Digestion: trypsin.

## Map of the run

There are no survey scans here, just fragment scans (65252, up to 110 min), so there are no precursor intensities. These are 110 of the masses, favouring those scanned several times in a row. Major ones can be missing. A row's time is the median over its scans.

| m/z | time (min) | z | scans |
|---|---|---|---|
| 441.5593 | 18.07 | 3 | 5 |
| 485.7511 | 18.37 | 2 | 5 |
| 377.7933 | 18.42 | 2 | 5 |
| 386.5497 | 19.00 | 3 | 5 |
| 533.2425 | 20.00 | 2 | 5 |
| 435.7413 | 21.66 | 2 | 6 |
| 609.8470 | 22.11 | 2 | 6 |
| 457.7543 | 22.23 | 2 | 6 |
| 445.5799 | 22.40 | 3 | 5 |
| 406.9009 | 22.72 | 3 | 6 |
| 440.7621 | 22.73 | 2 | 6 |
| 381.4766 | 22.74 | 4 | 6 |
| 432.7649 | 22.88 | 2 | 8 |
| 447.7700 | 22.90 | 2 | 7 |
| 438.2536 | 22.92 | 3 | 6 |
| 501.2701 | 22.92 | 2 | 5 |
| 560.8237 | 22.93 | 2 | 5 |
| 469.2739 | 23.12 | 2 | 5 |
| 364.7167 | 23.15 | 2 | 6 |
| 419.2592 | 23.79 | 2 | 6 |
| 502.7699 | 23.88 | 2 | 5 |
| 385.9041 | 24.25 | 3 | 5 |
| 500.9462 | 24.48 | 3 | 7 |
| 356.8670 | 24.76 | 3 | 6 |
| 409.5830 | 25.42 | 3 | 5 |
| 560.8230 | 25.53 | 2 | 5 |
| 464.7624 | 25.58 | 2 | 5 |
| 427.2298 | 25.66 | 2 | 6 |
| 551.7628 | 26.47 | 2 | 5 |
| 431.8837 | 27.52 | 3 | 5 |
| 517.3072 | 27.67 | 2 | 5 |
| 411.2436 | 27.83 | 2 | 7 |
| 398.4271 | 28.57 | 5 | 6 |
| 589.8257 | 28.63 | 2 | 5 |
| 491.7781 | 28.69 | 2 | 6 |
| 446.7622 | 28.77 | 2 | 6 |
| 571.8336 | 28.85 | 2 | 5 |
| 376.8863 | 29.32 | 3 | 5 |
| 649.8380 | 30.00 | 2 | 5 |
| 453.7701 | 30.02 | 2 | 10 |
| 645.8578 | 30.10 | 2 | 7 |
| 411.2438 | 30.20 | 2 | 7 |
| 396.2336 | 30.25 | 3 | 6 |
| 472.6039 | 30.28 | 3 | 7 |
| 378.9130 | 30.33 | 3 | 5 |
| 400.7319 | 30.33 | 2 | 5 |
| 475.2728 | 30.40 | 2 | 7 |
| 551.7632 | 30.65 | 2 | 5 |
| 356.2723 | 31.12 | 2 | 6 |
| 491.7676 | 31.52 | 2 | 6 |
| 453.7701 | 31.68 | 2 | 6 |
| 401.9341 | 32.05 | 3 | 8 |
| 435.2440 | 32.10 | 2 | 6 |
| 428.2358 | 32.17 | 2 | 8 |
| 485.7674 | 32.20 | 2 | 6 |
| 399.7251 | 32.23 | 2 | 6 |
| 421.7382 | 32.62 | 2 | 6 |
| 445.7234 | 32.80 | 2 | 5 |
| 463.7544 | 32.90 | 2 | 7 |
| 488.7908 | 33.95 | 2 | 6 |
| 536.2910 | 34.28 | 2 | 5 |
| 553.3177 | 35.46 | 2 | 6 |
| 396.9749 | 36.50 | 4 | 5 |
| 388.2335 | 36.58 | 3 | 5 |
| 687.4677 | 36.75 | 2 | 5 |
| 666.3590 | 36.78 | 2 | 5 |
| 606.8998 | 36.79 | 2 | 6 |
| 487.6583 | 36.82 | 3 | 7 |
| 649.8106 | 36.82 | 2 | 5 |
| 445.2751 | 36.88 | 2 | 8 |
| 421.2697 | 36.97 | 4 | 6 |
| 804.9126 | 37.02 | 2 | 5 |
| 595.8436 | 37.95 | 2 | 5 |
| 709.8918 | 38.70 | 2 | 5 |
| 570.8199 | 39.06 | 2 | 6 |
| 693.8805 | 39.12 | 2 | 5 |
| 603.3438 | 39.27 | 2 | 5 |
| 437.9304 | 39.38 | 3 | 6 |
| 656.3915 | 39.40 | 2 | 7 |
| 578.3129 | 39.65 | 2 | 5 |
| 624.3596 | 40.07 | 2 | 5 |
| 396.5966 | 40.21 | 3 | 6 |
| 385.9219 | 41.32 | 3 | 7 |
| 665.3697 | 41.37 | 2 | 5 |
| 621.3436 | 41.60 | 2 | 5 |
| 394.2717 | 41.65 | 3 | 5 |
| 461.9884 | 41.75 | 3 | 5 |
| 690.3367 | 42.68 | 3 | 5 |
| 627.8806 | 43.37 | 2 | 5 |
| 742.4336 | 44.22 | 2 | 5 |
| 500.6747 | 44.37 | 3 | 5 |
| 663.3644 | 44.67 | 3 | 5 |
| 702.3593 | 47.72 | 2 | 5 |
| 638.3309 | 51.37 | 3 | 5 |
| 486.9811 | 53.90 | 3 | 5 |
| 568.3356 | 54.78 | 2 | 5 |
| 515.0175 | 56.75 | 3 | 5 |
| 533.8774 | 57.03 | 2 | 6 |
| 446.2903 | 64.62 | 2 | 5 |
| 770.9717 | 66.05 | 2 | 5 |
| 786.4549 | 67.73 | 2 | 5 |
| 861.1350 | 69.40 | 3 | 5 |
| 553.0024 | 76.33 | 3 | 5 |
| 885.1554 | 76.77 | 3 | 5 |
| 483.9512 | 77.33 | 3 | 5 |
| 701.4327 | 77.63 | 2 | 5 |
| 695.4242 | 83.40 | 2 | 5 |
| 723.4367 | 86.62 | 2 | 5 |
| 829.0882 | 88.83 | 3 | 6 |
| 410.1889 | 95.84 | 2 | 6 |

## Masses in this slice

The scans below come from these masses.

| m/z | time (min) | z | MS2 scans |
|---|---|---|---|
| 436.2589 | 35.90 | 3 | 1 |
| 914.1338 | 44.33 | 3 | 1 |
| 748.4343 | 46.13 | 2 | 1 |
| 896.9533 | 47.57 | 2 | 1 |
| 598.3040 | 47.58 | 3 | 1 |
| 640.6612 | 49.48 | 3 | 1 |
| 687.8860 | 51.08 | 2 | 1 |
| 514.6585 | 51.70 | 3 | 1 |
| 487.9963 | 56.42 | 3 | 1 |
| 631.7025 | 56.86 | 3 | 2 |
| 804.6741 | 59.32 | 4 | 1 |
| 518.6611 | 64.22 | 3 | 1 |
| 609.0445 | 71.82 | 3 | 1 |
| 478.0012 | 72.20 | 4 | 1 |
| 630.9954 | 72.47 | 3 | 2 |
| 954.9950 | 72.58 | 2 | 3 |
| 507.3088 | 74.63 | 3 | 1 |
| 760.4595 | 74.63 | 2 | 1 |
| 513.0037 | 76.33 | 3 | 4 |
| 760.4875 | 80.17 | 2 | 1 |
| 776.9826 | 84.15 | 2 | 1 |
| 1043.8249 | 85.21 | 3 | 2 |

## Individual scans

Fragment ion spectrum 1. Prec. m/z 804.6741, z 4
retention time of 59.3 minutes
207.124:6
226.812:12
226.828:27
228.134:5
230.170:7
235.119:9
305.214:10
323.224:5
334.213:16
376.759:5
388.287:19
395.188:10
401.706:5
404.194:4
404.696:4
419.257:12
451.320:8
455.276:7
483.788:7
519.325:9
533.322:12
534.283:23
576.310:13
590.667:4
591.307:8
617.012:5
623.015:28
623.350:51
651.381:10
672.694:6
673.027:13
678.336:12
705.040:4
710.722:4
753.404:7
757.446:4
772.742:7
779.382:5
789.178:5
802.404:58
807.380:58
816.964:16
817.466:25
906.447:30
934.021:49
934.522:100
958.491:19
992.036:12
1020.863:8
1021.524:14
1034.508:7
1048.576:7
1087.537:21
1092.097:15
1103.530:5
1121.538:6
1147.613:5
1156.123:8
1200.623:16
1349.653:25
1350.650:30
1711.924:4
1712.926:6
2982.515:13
Peptide call: [+304.2071]-NN[+0.9840]GSEVQSLDPHK[+304.2071]IEGVPESNISR
Estimated probability: 98%
Matched peaks:
- 207.124: int. PH-CO
- 228.134: int. VQ
- 235.119: int. PH
- 305.214: tag ion
- 401.706: y_7++
- 419.257: b_1
- 534.283: b_2
- 576.310: y_5
- 590.667: y_13+++
- 591.307: b_3
- 623.015: y_14+++
- 623.350: y_14+++ M+1
- 672.694: b_13+++
- 673.027: b_13+++ M+1
- 678.336: b_4
- 753.404: b_15+++
- 779.382: a_5
- 802.404: y_7
- 807.380: b_5
- 816.964: y_12++
- 817.466: y_12++ M+1
- 906.447: b_6
- 934.021: y_14++
- 934.522: y_14++ M+1
- 958.491: y_9
- 1034.508: b_7
- 1087.537: y_10
- 1103.530: b_8-H2O
- 1121.538: b_8
- 1200.623: y_11
- 1349.653: b_10
- 1350.650: b_10 M+1

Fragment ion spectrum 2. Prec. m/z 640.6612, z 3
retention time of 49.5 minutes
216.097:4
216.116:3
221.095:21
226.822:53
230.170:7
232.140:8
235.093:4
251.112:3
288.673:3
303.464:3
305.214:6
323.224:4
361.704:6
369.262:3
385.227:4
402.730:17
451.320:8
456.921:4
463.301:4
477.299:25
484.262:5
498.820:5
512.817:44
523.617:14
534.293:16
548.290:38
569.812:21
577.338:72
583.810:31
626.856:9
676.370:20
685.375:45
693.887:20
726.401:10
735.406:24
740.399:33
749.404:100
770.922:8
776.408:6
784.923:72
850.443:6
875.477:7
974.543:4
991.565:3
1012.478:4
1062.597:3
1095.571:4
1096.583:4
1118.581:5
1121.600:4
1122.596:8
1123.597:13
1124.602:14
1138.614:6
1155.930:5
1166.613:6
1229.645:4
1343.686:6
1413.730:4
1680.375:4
Peptide call: [+304.2071]-K[+304.2071]SEAEESQAMMA
Estimated probability: 99%
Matched peaks:
- 216.097: int. SQ
- 221.095: y_2
- 305.214: tag ion
- 369.262: b_1++
- 477.299: b_3++
- 512.817: b_4++
- 577.338: b_5++
- 676.370: b_7-H2O++
- 685.375: b_7++
- 740.399: b_8-H2O++
- 749.404: b_8++
- 776.408: b_9-NH3++
- 784.923: b_9++
- 850.443: b_10++

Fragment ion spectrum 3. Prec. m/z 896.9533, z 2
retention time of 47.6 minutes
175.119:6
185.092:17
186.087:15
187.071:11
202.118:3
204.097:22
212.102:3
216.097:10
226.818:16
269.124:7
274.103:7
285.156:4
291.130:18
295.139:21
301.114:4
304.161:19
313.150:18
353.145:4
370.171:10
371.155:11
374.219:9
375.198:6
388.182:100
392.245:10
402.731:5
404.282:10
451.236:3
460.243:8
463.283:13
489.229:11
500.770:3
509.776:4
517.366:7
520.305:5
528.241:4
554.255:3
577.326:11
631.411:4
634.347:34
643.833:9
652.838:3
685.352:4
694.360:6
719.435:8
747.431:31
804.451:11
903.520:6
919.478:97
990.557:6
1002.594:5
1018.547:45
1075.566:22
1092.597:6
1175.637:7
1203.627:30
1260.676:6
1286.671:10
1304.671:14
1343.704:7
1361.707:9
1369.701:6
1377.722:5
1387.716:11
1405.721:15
Peptide call: [+304.2071]-SAGGGLGDVGQTTPSQG
Estimated probability: 99%
Matched peaks:
- 185.092: int. PS
- 186.087: y_2-H2O
- 187.071: y_2-NH3
- 204.097: y_2
- 216.097: int. SQ
- 274.103: y_3-NH3
- 285.156: int. VGQ
- 291.130: y_3
- 295.139: int. PSQ-H2O
- 313.150: int. PSQ
- 370.171: y_4-H2O
- 371.155: y_4-NH3
- 388.182: y_4
- 392.245: b_1
- 463.283: b_2
- 489.229: y_5
- 520.305: b_3
- 577.326: b_4
- 634.347: b_5
- 719.435: a_6
- 747.431: b_6
- 804.451: b_7
- 919.478: b_8
- 990.557: a_9
- 1018.547: b_9
- 1075.566: b_10
- 1175.637: a_11
- 1203.627: b_11
- 1286.671: b_12-H2O
- 1304.671: b_12
- 1377.722: a_13
- 1387.716: b_13-H2O
- 1405.721: b_13

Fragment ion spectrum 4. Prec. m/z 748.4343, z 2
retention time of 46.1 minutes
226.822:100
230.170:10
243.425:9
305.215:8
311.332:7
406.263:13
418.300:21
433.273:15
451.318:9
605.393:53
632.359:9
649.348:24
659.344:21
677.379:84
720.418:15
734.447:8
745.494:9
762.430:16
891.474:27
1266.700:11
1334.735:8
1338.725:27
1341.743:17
Peptide call: [+304.2071]-QTDLEPGK[+304.2071]
Estimated probability: 85%
Other possibilities: anything else (confidence 15%)
Matched peaks:
- 305.215: tag ion
- 433.273: b_1
- 451.318: y_1
- 605.393: y_3
- 649.348: b_3
- 762.430: b_4
- 891.474: b_5

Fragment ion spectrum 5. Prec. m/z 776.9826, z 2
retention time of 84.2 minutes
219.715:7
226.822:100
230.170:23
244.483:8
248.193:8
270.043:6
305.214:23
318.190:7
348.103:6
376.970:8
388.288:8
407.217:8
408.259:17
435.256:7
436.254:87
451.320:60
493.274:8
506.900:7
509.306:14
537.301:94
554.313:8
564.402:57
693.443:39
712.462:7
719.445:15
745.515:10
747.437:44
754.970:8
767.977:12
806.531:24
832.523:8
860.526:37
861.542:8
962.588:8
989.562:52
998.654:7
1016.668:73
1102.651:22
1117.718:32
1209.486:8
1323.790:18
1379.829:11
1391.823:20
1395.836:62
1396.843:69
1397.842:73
Peptide call: [+304.2071]-MTPLLELK[+304.2071]
Estimated probability: 99%
Matched peaks:
- 305.214: tag ion
- 408.259: a_1
- 436.254: b_1
- 451.320: y_1
- 509.306: a_2
- 537.301: b_2
- 564.402: y_2
- 693.443: y_3
- 719.445: a_4
- 747.437: b_4
- 767.977: parent-H2O++
- 806.531: y_4
- 832.523: a_5
- 860.526: b_5
- 989.562: b_6
- 998.654: y_6-H2O
- 1016.668: y_6
- 1102.651: b_7
- 1117.718: y_7

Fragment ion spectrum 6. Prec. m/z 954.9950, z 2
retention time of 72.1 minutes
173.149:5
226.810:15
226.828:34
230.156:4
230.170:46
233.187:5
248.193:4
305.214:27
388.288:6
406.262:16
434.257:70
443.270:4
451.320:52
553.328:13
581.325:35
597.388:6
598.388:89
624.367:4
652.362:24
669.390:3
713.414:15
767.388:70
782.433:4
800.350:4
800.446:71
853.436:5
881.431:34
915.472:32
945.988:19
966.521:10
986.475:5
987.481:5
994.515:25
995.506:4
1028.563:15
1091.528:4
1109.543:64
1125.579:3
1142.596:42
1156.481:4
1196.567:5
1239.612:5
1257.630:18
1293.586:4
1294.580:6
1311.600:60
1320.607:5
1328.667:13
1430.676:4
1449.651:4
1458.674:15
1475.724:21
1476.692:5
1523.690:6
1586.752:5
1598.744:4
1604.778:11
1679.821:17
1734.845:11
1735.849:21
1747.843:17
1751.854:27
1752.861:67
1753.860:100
Peptide call: [+304.2071]-EFADNLDSDFK[+304.2071]
Estimated probability: 99%
Matched peaks:
- 305.214: tag ion
- 406.262: a_1
- 434.257: b_1
- 451.320: y_1
- 553.328: a_2
- 581.325: b_2
- 598.388: y_2
- 624.367: a_3
- 652.362: b_3
- 713.414: y_3
- 767.388: b_4
- 782.433: y_4-H2O
- 800.446: y_4
- 853.436: a_5
- 881.431: b_5
- 915.472: y_5
- 945.988: parent-H2O++
- 966.521: a_6
- 994.515: b_6
- 1028.563: y_6
- 1091.528: b_7-H2O
- 1109.543: b_7
- 1125.579: y_7-NH3
- 1142.596: y_7
- 1196.567: b_8
- 1239.612: y_8-H2O
- 1257.630: y_8
- 1293.586: b_9-H2O
- 1294.580: b_9-NH3
- 1311.600: b_9
- 1328.667: y_9
- 1430.676: a_10
- 1458.674: b_10
- 1475.724: y_10

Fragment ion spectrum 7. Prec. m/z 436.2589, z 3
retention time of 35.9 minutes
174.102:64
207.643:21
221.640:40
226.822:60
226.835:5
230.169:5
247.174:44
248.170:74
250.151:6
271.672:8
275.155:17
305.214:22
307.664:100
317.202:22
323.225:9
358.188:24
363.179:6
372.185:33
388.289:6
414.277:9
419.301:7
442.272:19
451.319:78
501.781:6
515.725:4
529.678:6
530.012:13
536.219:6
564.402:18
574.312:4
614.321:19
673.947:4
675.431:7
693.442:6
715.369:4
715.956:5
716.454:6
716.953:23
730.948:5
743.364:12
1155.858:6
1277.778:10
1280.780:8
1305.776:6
Relative to scan 5, this peptide measures about 246.20 Da lighter. Shared peaks include scan 5's y_1, y_2 and y_3. Moved by the same mass: that scan's b_5 to 614.321, b_6 to 743.364.
Peptide call: [+42.0106]-M[+15.9949]TPLLELK[+304.2071]
Estimated probability: 90%
Matched peaks:
- 305.214: tag ion
- 451.319: y_1
- 564.402: y_2
- 614.321: b_5
- 675.431: y_3-H2O
- 693.442: y_3
- 715.369: a_6
- 743.364: b_6

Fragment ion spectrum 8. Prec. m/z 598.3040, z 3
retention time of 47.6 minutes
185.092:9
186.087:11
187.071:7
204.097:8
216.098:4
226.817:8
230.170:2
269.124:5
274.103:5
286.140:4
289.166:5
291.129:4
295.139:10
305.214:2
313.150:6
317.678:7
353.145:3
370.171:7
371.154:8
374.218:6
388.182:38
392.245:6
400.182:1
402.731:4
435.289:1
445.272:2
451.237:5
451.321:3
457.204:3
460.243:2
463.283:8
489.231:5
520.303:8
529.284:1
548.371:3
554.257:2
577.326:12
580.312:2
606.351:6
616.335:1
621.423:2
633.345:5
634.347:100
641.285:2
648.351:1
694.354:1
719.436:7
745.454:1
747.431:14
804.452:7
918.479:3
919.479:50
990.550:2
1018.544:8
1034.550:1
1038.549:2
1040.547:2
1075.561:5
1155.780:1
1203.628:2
Same neutral mass as scan 3, in a different charge state and at about the same time. Shared peaks include that scan's b_8, b_9, b_10, b_11, y_2, y_3, y_4 and y_5.
Peptide call: [+304.2071]-SAGGGLGDVGQTTPSQG
Estimated probability: 99%
Matched peaks:
- 185.092: int. PS
- 186.087: y_2-H2O
- 187.071: y_2-NH3
- 204.097: y_2
- 216.098: int. SQ
- 274.103: y_3-NH3
- 286.140: int. LGD
- 291.129: y_3
- 295.139: int. PSQ-H2O
- 305.214: tag ion
- 313.150: int. PSQ
- 370.171: y_4-H2O
- 371.154: y_4-NH3
- 388.182: y_4
- 392.245: b_1
- 400.182: int. DVGQ
- 435.289: a_2
- 445.272: b_2-H2O
- 463.283: b_2
- 489.231: y_5
- 520.303: b_3
- 577.326: b_4
- 606.351: a_5
- 616.335: b_5-H2O
- 634.347: b_5
- 719.436: a_6
- 747.431: b_6
- 804.452: b_7
- 919.479: b_8
- 990.550: a_9
- 1018.544: b_9
- 1075.561: b_10
- 1203.628: b_11

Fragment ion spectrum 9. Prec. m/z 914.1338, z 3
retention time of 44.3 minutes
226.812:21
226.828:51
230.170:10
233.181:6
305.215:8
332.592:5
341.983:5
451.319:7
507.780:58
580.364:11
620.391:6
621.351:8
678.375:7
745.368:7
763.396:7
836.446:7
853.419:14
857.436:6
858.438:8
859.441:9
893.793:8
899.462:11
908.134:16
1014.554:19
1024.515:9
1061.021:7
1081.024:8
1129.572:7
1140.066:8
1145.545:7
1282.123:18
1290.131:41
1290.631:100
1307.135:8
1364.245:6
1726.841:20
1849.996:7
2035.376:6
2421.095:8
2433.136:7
Peptide call: [+304.2071]-GTGTGTGSTGTGGTTIDYRDEK[+304.2071]
Estimated probability: 90%
Matched peaks:
- 305.215: tag ion
- 451.319: y_1
- 507.780: y_5++
- 580.364: y_2
- 621.351: b_4
- 678.375: b_5
- 836.446: b_7
- 908.134: parent-H2O+++
- 1014.554: y_5
- 1024.515: b_9
- 1081.024: b_20++
- 1129.572: y_6
- 1145.545: b_21++
- 1726.841: b_17

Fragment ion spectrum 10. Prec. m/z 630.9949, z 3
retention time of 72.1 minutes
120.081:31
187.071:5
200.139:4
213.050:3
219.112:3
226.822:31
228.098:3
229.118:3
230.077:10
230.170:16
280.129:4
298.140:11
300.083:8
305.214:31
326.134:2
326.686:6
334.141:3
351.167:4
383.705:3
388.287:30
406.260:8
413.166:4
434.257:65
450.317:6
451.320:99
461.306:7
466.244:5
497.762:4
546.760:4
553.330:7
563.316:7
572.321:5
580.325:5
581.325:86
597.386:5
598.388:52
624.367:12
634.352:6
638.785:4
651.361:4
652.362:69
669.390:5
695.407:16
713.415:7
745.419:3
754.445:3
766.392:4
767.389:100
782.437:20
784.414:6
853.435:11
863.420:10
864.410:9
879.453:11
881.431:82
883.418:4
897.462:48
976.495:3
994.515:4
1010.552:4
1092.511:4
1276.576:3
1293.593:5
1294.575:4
Relative to scan 6, this peptide measures about 18.01 Da lighter. The peaks in common include scan 6's b_1, b_2, b_3, b_4, b_5, b_6, y_1 and y_2. Moved by the same mass: scan 6's b_9 to 1293.593, y_3 to 695.407, y_4 to 782.437, y_5 to 897.462, y_6 to 1010.552.
Peptide call: [+304.2071]-EFADNLDSD[-18.0106]FK[+304.2071]
Estimated probability: 50%
Other possibilities: [+304.2071]-EFADNLDS[-18.0106]DFK[+304.2071] (confidence 35%); anything else (confidence 15%)
Same sequence; the site is what is uncertain.
Matched peaks for the leading candidate:
- 120.081: Imm-F
- 187.071: int. AD
- 219.112: int. FA
- 229.118: int. LD
- 230.077: int. DN
- 300.083: int. DSD[-18.0106]
- 305.214: tag ion
- 334.141: int. FAD
- 406.260: a_1
- 413.166: int. LDSD[-18.0106]
- 434.257: b_1
- 451.320: y_1
- 553.330: a_2
- 563.316: b_2-H2O
- 581.325: b_2
- 598.388: y_2
- 624.367: a_3
- 634.352: b_3-H2O
- 652.362: b_3
- 695.407: y_3
- 767.389: b_4
- 782.437: y_4
- 853.435: a_5
- 863.420: b_5-H2O
- 864.410: b_5-NH3
- 879.453: y_5-H2O
- 881.431: b_5
- 897.462: y_5
- 994.515: b_6
- 1010.552: y_6
- 1092.511: b_7-NH3
- 1293.593: b_9

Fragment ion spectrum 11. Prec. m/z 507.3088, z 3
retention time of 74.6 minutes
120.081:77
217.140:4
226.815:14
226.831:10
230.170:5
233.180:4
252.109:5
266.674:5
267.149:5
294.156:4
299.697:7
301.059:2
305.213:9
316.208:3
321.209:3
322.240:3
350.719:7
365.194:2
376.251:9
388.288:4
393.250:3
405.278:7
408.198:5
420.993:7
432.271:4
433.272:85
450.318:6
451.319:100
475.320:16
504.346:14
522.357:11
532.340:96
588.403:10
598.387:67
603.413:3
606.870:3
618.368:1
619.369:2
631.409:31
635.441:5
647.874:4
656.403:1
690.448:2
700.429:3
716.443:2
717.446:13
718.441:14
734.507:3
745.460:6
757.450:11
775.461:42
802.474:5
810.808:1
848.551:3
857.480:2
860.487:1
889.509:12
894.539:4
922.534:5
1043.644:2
Peptide call: [+304.2071]-QVVSGFFK[+304.2071]
Estimated probability: 99%
Matched peaks:
- 120.081: Imm-F
- 299.697: y_2++
- 305.213: tag ion
- 405.278: a_1
- 433.272: b_1
- 451.319: y_1
- 504.346: a_2
- 532.340: b_2
- 598.387: y_2
- 603.413: a_3
- 631.409: b_3
- 690.448: a_4
- 700.429: b_4-H2O
- 718.441: b_4
- 745.460: y_3
- 757.450: b_5-H2O
- 775.461: b_5
- 802.474: y_4
- 889.509: y_5
- 894.539: a_6
- 922.534: b_6
Another precursor seems to contribute: [+304.2071]-AVLEVAGVHNVLAK[+304.2071], 4+, precursor 507.82. Ions: b_2 475.320, y_2 522.357, b_3 588.403, y_3 635.441, b_4 717.446, y_4 734.507, y_5 848.551, b_8 1043.644

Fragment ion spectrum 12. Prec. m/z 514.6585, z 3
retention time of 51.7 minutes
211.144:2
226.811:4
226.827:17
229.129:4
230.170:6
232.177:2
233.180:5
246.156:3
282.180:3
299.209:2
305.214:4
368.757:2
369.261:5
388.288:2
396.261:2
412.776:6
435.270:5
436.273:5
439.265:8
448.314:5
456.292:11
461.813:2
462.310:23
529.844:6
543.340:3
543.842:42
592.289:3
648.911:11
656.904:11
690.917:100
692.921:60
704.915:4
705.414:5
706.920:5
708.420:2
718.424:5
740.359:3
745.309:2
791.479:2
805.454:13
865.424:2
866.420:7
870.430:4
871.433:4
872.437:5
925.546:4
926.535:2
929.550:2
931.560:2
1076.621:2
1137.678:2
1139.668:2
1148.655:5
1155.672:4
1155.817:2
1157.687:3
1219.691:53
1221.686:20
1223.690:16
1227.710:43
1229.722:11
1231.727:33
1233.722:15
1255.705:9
Peptide call: [+304.2071]-K[+304.2071]SVYPLAR
Estimated probability: 95%
Matched peaks:
- 229.129: y_2-NH3
- 246.156: y_2
- 305.214: tag ion
- 369.261: b_1++
- 412.776: b_2++
- 439.265: y_4-NH3
- 456.292: y_4
- 462.310: b_3++
- 543.842: b_4++
- 648.911: b_6++
- 718.424: y_6
- 805.454: y_7

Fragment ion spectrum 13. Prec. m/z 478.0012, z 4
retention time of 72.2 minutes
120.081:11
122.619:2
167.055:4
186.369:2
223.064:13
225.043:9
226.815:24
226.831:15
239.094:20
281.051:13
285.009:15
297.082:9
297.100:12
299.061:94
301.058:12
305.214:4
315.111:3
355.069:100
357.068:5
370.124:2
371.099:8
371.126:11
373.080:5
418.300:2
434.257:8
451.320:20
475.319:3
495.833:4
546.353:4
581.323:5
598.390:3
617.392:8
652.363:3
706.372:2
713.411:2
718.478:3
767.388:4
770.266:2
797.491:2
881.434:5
Same neutral mass as scan 6, in a different charge state and at about the same time. The peaks in common include scan 6's b_1, b_2, b_3, b_4, b_5, y_1, y_2 and y_3.
Peptide call: [+304.2071]-EFADNLDSDFK[+304.2071]
Estimated probability: 90%
Matched peaks:
- 120.081: Imm-F
- 305.214: tag ion
- 434.257: b_1
- 451.320: y_1
- 581.323: b_2
- 598.390: y_2
- 652.363: b_3
- 713.411: y_3
- 767.388: b_4
- 881.434: b_5

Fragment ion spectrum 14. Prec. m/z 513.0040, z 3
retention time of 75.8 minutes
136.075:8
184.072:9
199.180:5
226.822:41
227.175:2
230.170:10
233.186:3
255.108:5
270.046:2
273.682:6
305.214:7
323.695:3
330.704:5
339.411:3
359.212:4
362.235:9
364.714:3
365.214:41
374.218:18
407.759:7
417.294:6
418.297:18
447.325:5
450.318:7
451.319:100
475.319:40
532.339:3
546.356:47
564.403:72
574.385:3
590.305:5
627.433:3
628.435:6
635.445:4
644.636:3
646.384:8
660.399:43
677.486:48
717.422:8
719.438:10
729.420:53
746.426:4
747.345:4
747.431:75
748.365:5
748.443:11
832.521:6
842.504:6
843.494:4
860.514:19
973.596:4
Peptide call: [+304.2071]-GIANSILIK[+304.2071]
Estimated probability: 99%
Matched peaks:
- 199.180: int. IL-CO
- 227.175: int. IL
- 305.214: tag ion
- 362.235: b_1
- 447.325: a_2
- 451.319: y_1
- 475.319: b_2
- 546.356: b_3
- 564.403: y_2
- 660.399: b_4
- 677.486: y_3
- 719.438: a_5
- 729.420: b_5-H2O
- 747.431: b_5
- 832.521: a_6
- 842.504: b_6-H2O
- 843.494: b_6-NH3
- 860.514: b_6
- 973.596: b_7

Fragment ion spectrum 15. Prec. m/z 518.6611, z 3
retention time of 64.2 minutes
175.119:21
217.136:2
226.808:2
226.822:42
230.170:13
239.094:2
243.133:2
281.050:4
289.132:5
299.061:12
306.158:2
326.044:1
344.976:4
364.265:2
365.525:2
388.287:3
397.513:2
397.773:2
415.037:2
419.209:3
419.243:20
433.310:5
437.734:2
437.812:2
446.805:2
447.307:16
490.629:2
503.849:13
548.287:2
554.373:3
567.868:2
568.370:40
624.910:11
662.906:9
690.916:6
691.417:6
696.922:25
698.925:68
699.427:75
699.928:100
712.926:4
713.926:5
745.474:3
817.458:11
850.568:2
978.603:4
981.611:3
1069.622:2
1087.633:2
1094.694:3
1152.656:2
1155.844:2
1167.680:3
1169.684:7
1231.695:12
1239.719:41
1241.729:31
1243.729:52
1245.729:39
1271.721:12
Peptide call: [+304.2071]-K[+304.2071]GVIELMR
Estimated probability: 99%
Matched peaks:
- 175.119: y_1
- 289.132: y_2-NH3
- 306.158: y_2
- 397.773: b_2++
- 419.243: y_3
- 447.307: b_3++
- 503.849: b_4++
- 548.287: y_4
- 568.370: b_5++
- 624.910: b_6++
- 817.458: y_7

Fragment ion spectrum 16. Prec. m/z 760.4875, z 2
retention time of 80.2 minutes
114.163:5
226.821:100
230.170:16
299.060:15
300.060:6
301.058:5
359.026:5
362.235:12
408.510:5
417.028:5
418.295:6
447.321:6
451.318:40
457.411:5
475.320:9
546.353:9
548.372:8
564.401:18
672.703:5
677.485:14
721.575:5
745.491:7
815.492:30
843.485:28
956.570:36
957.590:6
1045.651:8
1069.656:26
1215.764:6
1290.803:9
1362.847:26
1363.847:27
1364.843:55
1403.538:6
Against scan 14, this peptide measures about 17.03 Da lighter. Shared peaks include that scan's b_1, b_2, b_3, y_1, y_2 and y_3. Moved by the same mass: that scan's b_6 to 843.485, b_7 to 956.570.
Peptide call: [+304.2071]-GIAN[-17.0265]SILIK[+304.2071]
Estimated probability: 70%
Other possibilities: anything else (confidence 30%)
Matched peaks:
- 362.235: b_1
- 447.321: a_2
- 451.318: y_1
- 475.320: b_2
- 546.353: b_3
- 564.401: y_2
- 677.485: y_3
- 815.492: a_6
- 843.485: b_6
- 956.570: b_7
- 957.590: y_6-NH3
- 1045.651: y_7
- 1069.656: b_8

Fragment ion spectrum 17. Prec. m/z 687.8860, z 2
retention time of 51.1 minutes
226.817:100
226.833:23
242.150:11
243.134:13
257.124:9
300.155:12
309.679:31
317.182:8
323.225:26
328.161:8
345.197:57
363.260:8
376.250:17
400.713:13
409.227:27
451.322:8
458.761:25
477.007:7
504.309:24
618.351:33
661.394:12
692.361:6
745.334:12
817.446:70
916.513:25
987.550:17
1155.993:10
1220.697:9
Peptide call: [+304.2071]-AQNAQVAAGQL
Estimated probability: 99%
Matched peaks:
- 242.150: y_2-H2O
- 243.134: y_2-NH3
- 257.124: int. AGQ
- 300.155: y_3-NH3
- 317.182: y_3
- 328.161: int. AAGQ
- 376.250: b_1
- 504.309: b_2
- 618.351: b_3
- 817.446: b_5
- 916.513: b_6
- 987.550: b_7

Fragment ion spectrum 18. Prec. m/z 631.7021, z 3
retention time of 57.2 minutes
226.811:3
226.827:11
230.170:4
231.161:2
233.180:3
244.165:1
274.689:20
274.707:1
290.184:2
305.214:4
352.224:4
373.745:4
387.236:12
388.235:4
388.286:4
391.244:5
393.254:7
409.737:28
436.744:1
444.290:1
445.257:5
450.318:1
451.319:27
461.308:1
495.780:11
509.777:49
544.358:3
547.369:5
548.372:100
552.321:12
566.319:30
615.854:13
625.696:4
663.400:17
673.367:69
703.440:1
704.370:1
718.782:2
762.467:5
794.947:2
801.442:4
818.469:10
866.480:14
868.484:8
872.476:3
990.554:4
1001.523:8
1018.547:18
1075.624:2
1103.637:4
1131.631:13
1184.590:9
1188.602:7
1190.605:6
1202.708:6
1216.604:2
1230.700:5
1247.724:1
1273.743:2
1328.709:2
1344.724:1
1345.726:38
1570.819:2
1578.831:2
Peptide call: [+304.2071]-RIEDAELVDPK[+304.2071]
Estimated probability: 99%
Matched peaks:
- 231.161: b_1++
- 274.689: y_2++
- 305.214: tag ion
- 352.224: b_3++
- 409.737: b_4++
- 436.744: b_5-NH3++
- 445.257: b_5++
- 451.319: y_1
- 509.777: b_6++
- 548.372: y_2
- 566.319: b_7++
- 615.854: b_8++
- 625.696: parent-H2O+++
- 663.400: y_3
- 673.367: b_9++
- 703.440: b_3
- 762.467: y_4
- 801.442: b_4-NH3
- 818.469: b_4
- 872.476: b_5-NH3
- 990.554: a_6
- 1001.523: b_6-NH3
- 1018.547: b_6
- 1075.624: y_7
- 1103.637: a_7
- 1131.631: b_7
- 1202.708: a_8
- 1230.700: b_8
- 1328.709: b_9-NH3
- 1345.726: b_9

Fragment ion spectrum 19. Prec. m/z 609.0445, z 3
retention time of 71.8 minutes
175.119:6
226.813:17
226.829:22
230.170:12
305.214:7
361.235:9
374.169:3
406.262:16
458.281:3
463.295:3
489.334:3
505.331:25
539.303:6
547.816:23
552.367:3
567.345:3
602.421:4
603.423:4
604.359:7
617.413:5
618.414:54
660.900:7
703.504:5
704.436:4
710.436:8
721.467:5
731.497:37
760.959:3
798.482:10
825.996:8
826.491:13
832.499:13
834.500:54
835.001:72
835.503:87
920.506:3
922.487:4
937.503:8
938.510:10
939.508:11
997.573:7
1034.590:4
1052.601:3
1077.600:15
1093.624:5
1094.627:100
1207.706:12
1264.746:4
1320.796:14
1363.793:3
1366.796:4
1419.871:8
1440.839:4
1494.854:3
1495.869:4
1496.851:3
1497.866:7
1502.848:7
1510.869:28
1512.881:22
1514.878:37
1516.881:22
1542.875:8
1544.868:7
Peptide call: [+304.2071]-TVLIPFENK[+304.2071]R
Estimated probability: 99%
Matched peaks:
- 175.119: y_1
- 305.214: tag ion
- 361.235: y_3++
- 374.169: int. PFE
- 406.262: b_1
- 505.331: b_2
- 539.303: y_6-NH3++
- 547.816: y_6++
- 604.359: y_7++
- 618.414: b_3
- 660.900: y_8++
- 703.504: a_4
- 704.436: y_3-NH3
- 710.436: y_9++
- 721.467: y_3
- 731.497: b_4
- 832.499: y_4-H2O
- 997.573: y_5
- 1077.600: y_6-NH3
- 1094.627: y_6
- 1207.706: y_7
- 1320.796: y_8
- 1419.871: y_9

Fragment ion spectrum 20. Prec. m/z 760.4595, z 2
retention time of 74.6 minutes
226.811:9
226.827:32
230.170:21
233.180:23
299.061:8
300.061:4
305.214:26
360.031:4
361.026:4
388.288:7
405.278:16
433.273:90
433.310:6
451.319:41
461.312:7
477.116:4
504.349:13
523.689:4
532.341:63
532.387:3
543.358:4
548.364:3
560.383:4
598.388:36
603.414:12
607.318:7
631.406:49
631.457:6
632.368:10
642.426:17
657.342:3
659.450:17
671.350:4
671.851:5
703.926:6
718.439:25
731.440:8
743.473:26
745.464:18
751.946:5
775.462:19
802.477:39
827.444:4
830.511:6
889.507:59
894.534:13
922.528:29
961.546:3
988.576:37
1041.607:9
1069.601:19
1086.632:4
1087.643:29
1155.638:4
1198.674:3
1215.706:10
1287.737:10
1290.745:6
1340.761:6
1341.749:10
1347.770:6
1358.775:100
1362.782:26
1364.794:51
Same neutral mass as scan 11, at another charge and at about the same time. Shared peaks include scan 11's b_3, b_4, b_5, b_6, y_1, y_2, y_4 and y_5.
Peptide call: [+304.2071]-QVVSGFFK[+304.2071]
Estimated probability: 99%
Matched peaks:
- 305.214: tag ion
- 405.278: a_1
- 433.273: b_1
- 433.310: y_1-H2O
- 451.319: y_1
- 504.349: a_2
- 532.341: b_2
- 598.388: y_2
- 603.414: a_3
- 631.406: b_3
- 718.439: b_4
- 751.946: parent-NH3++
- 775.462: b_5
- 802.477: y_4
- 889.507: y_5
- 894.534: a_6
- 922.528: b_6
- 988.576: y_6
- 1041.607: a_7
- 1069.601: b_7
- 1087.643: y_7

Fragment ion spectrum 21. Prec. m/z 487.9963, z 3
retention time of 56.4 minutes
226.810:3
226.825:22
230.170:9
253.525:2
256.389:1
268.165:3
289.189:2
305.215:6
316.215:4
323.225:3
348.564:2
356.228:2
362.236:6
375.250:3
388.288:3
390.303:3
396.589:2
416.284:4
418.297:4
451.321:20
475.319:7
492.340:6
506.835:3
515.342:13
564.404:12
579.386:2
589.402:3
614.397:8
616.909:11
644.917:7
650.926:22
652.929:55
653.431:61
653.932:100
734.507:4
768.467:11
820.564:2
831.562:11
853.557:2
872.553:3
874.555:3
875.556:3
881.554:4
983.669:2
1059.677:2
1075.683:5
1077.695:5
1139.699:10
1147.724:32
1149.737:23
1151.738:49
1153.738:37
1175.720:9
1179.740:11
Peptide call: [+304.2071]-GLRPGLLK[+304.2071]
Estimated probability: 85%
Other possibilities: anything else (confidence 15%)
Matched peaks:
- 305.215: tag ion
- 316.215: b_3++
- 356.228: b_4-NH3++
- 362.236: b_1
- 416.284: y_5++
- 451.321: y_1
- 475.319: b_2
- 564.404: y_2
- 614.397: b_3-NH3
- 734.507: y_4
- 768.467: b_5-NH3
- 831.562: y_5
- 881.554: b_6-NH3

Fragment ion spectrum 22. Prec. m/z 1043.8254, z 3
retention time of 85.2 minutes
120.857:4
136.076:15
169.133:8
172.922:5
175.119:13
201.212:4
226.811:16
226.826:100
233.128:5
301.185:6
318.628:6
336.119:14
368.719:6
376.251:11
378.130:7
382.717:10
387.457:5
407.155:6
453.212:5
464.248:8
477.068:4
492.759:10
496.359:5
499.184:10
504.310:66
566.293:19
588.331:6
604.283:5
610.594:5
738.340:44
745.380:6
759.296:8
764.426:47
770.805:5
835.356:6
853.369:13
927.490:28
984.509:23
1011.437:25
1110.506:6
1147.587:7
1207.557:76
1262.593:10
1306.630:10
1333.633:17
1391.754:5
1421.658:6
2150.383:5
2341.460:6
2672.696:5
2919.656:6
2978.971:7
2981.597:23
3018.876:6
Peptide call: [+304.2071]-AQPYYGYDALDFDVPVGTN[+0.9840]GDIYDR
Estimated probability: 99%
Matched peaks:
- 136.076: Imm-Y
- 175.119: y_1
- 336.119: int. GYD
- 376.251: b_1
- 378.130: int. DFD
- 407.155: int. GYDA
- 453.212: y_3
- 499.184: int. YGYD
- 504.310: b_2
- 566.293: y_4
- 604.283: y_11++
- 738.340: y_6
- 759.296: int. PYYGYD
- 764.426: b_4
- 835.356: y_7-H2O
- 853.369: y_7
- 927.490: b_5
- 984.509: b_6
- 1011.437: y_9
- 1110.506: y_10
- 1207.557: y_11
- 1262.593: b_8
- 1306.630: y_12
- 1333.633: b_9
- 1421.658: y_13

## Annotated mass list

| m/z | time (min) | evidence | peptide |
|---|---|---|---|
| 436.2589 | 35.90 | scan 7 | [+42.0106]-M[+15.9949]TPLLELK[+304.2071] |
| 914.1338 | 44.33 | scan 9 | [+304.2071]-GTGTGTGSTGTGGTTIDYRDEK[+304.2071] |
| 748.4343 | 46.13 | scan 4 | [+304.2071]-QTDLEPGK[+304.2071] |
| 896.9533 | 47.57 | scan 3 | [+304.2071]-SAGGGLGDVGQTTPSQG |
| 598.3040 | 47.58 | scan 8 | [+304.2071]-SAGGGLGDVGQTTPSQG |
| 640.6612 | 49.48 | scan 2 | [+304.2071]-K[+304.2071]SEAEESQAMMA |
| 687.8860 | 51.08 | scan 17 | [+304.2071]-AQNAQVAAGQL |
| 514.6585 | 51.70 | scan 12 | [+304.2071]-K[+304.2071]SVYPLAR |
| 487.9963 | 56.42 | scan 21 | [+304.2071]-GLRPGLLK[+304.2071] |
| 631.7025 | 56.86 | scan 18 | [+304.2071]-RIEDAELVDPK[+304.2071] |
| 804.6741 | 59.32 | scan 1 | [+304.2071]-NN[+0.9840]GSEVQSLDPHK[+304.2071]IEGVPESNISR |
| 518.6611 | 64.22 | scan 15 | [+304.2071]-K[+304.2071]GVIELMR |
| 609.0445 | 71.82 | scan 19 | [+304.2071]-TVLIPFENK[+304.2071]R |
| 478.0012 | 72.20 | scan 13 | [+304.2071]-EFADNLDSDFK[+304.2071] |
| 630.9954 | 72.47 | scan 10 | [+304.2071]-EFADNLDSD[-18.0106]FK[+304.2071] (site uncertain) |
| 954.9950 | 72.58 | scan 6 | [+304.2071]-EFADNLDSDFK[+304.2071] |
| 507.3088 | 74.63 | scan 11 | [+304.2071]-QVVSGFFK[+304.2071] |
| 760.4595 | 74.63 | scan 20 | [+304.2071]-QVVSGFFK[+304.2071] |
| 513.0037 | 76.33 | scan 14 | [+304.2071]-GIANSILIK[+304.2071] |
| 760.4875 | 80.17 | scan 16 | [+304.2071]-GIAN[-17.0265]SILIK[+304.2071] (uncertain) |
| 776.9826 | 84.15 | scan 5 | [+304.2071]-MTPLLELK[+304.2071] |
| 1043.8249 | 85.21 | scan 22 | [+304.2071]-AQPYYGYDALDFDVPVGTN[+0.9840]GDIYDR |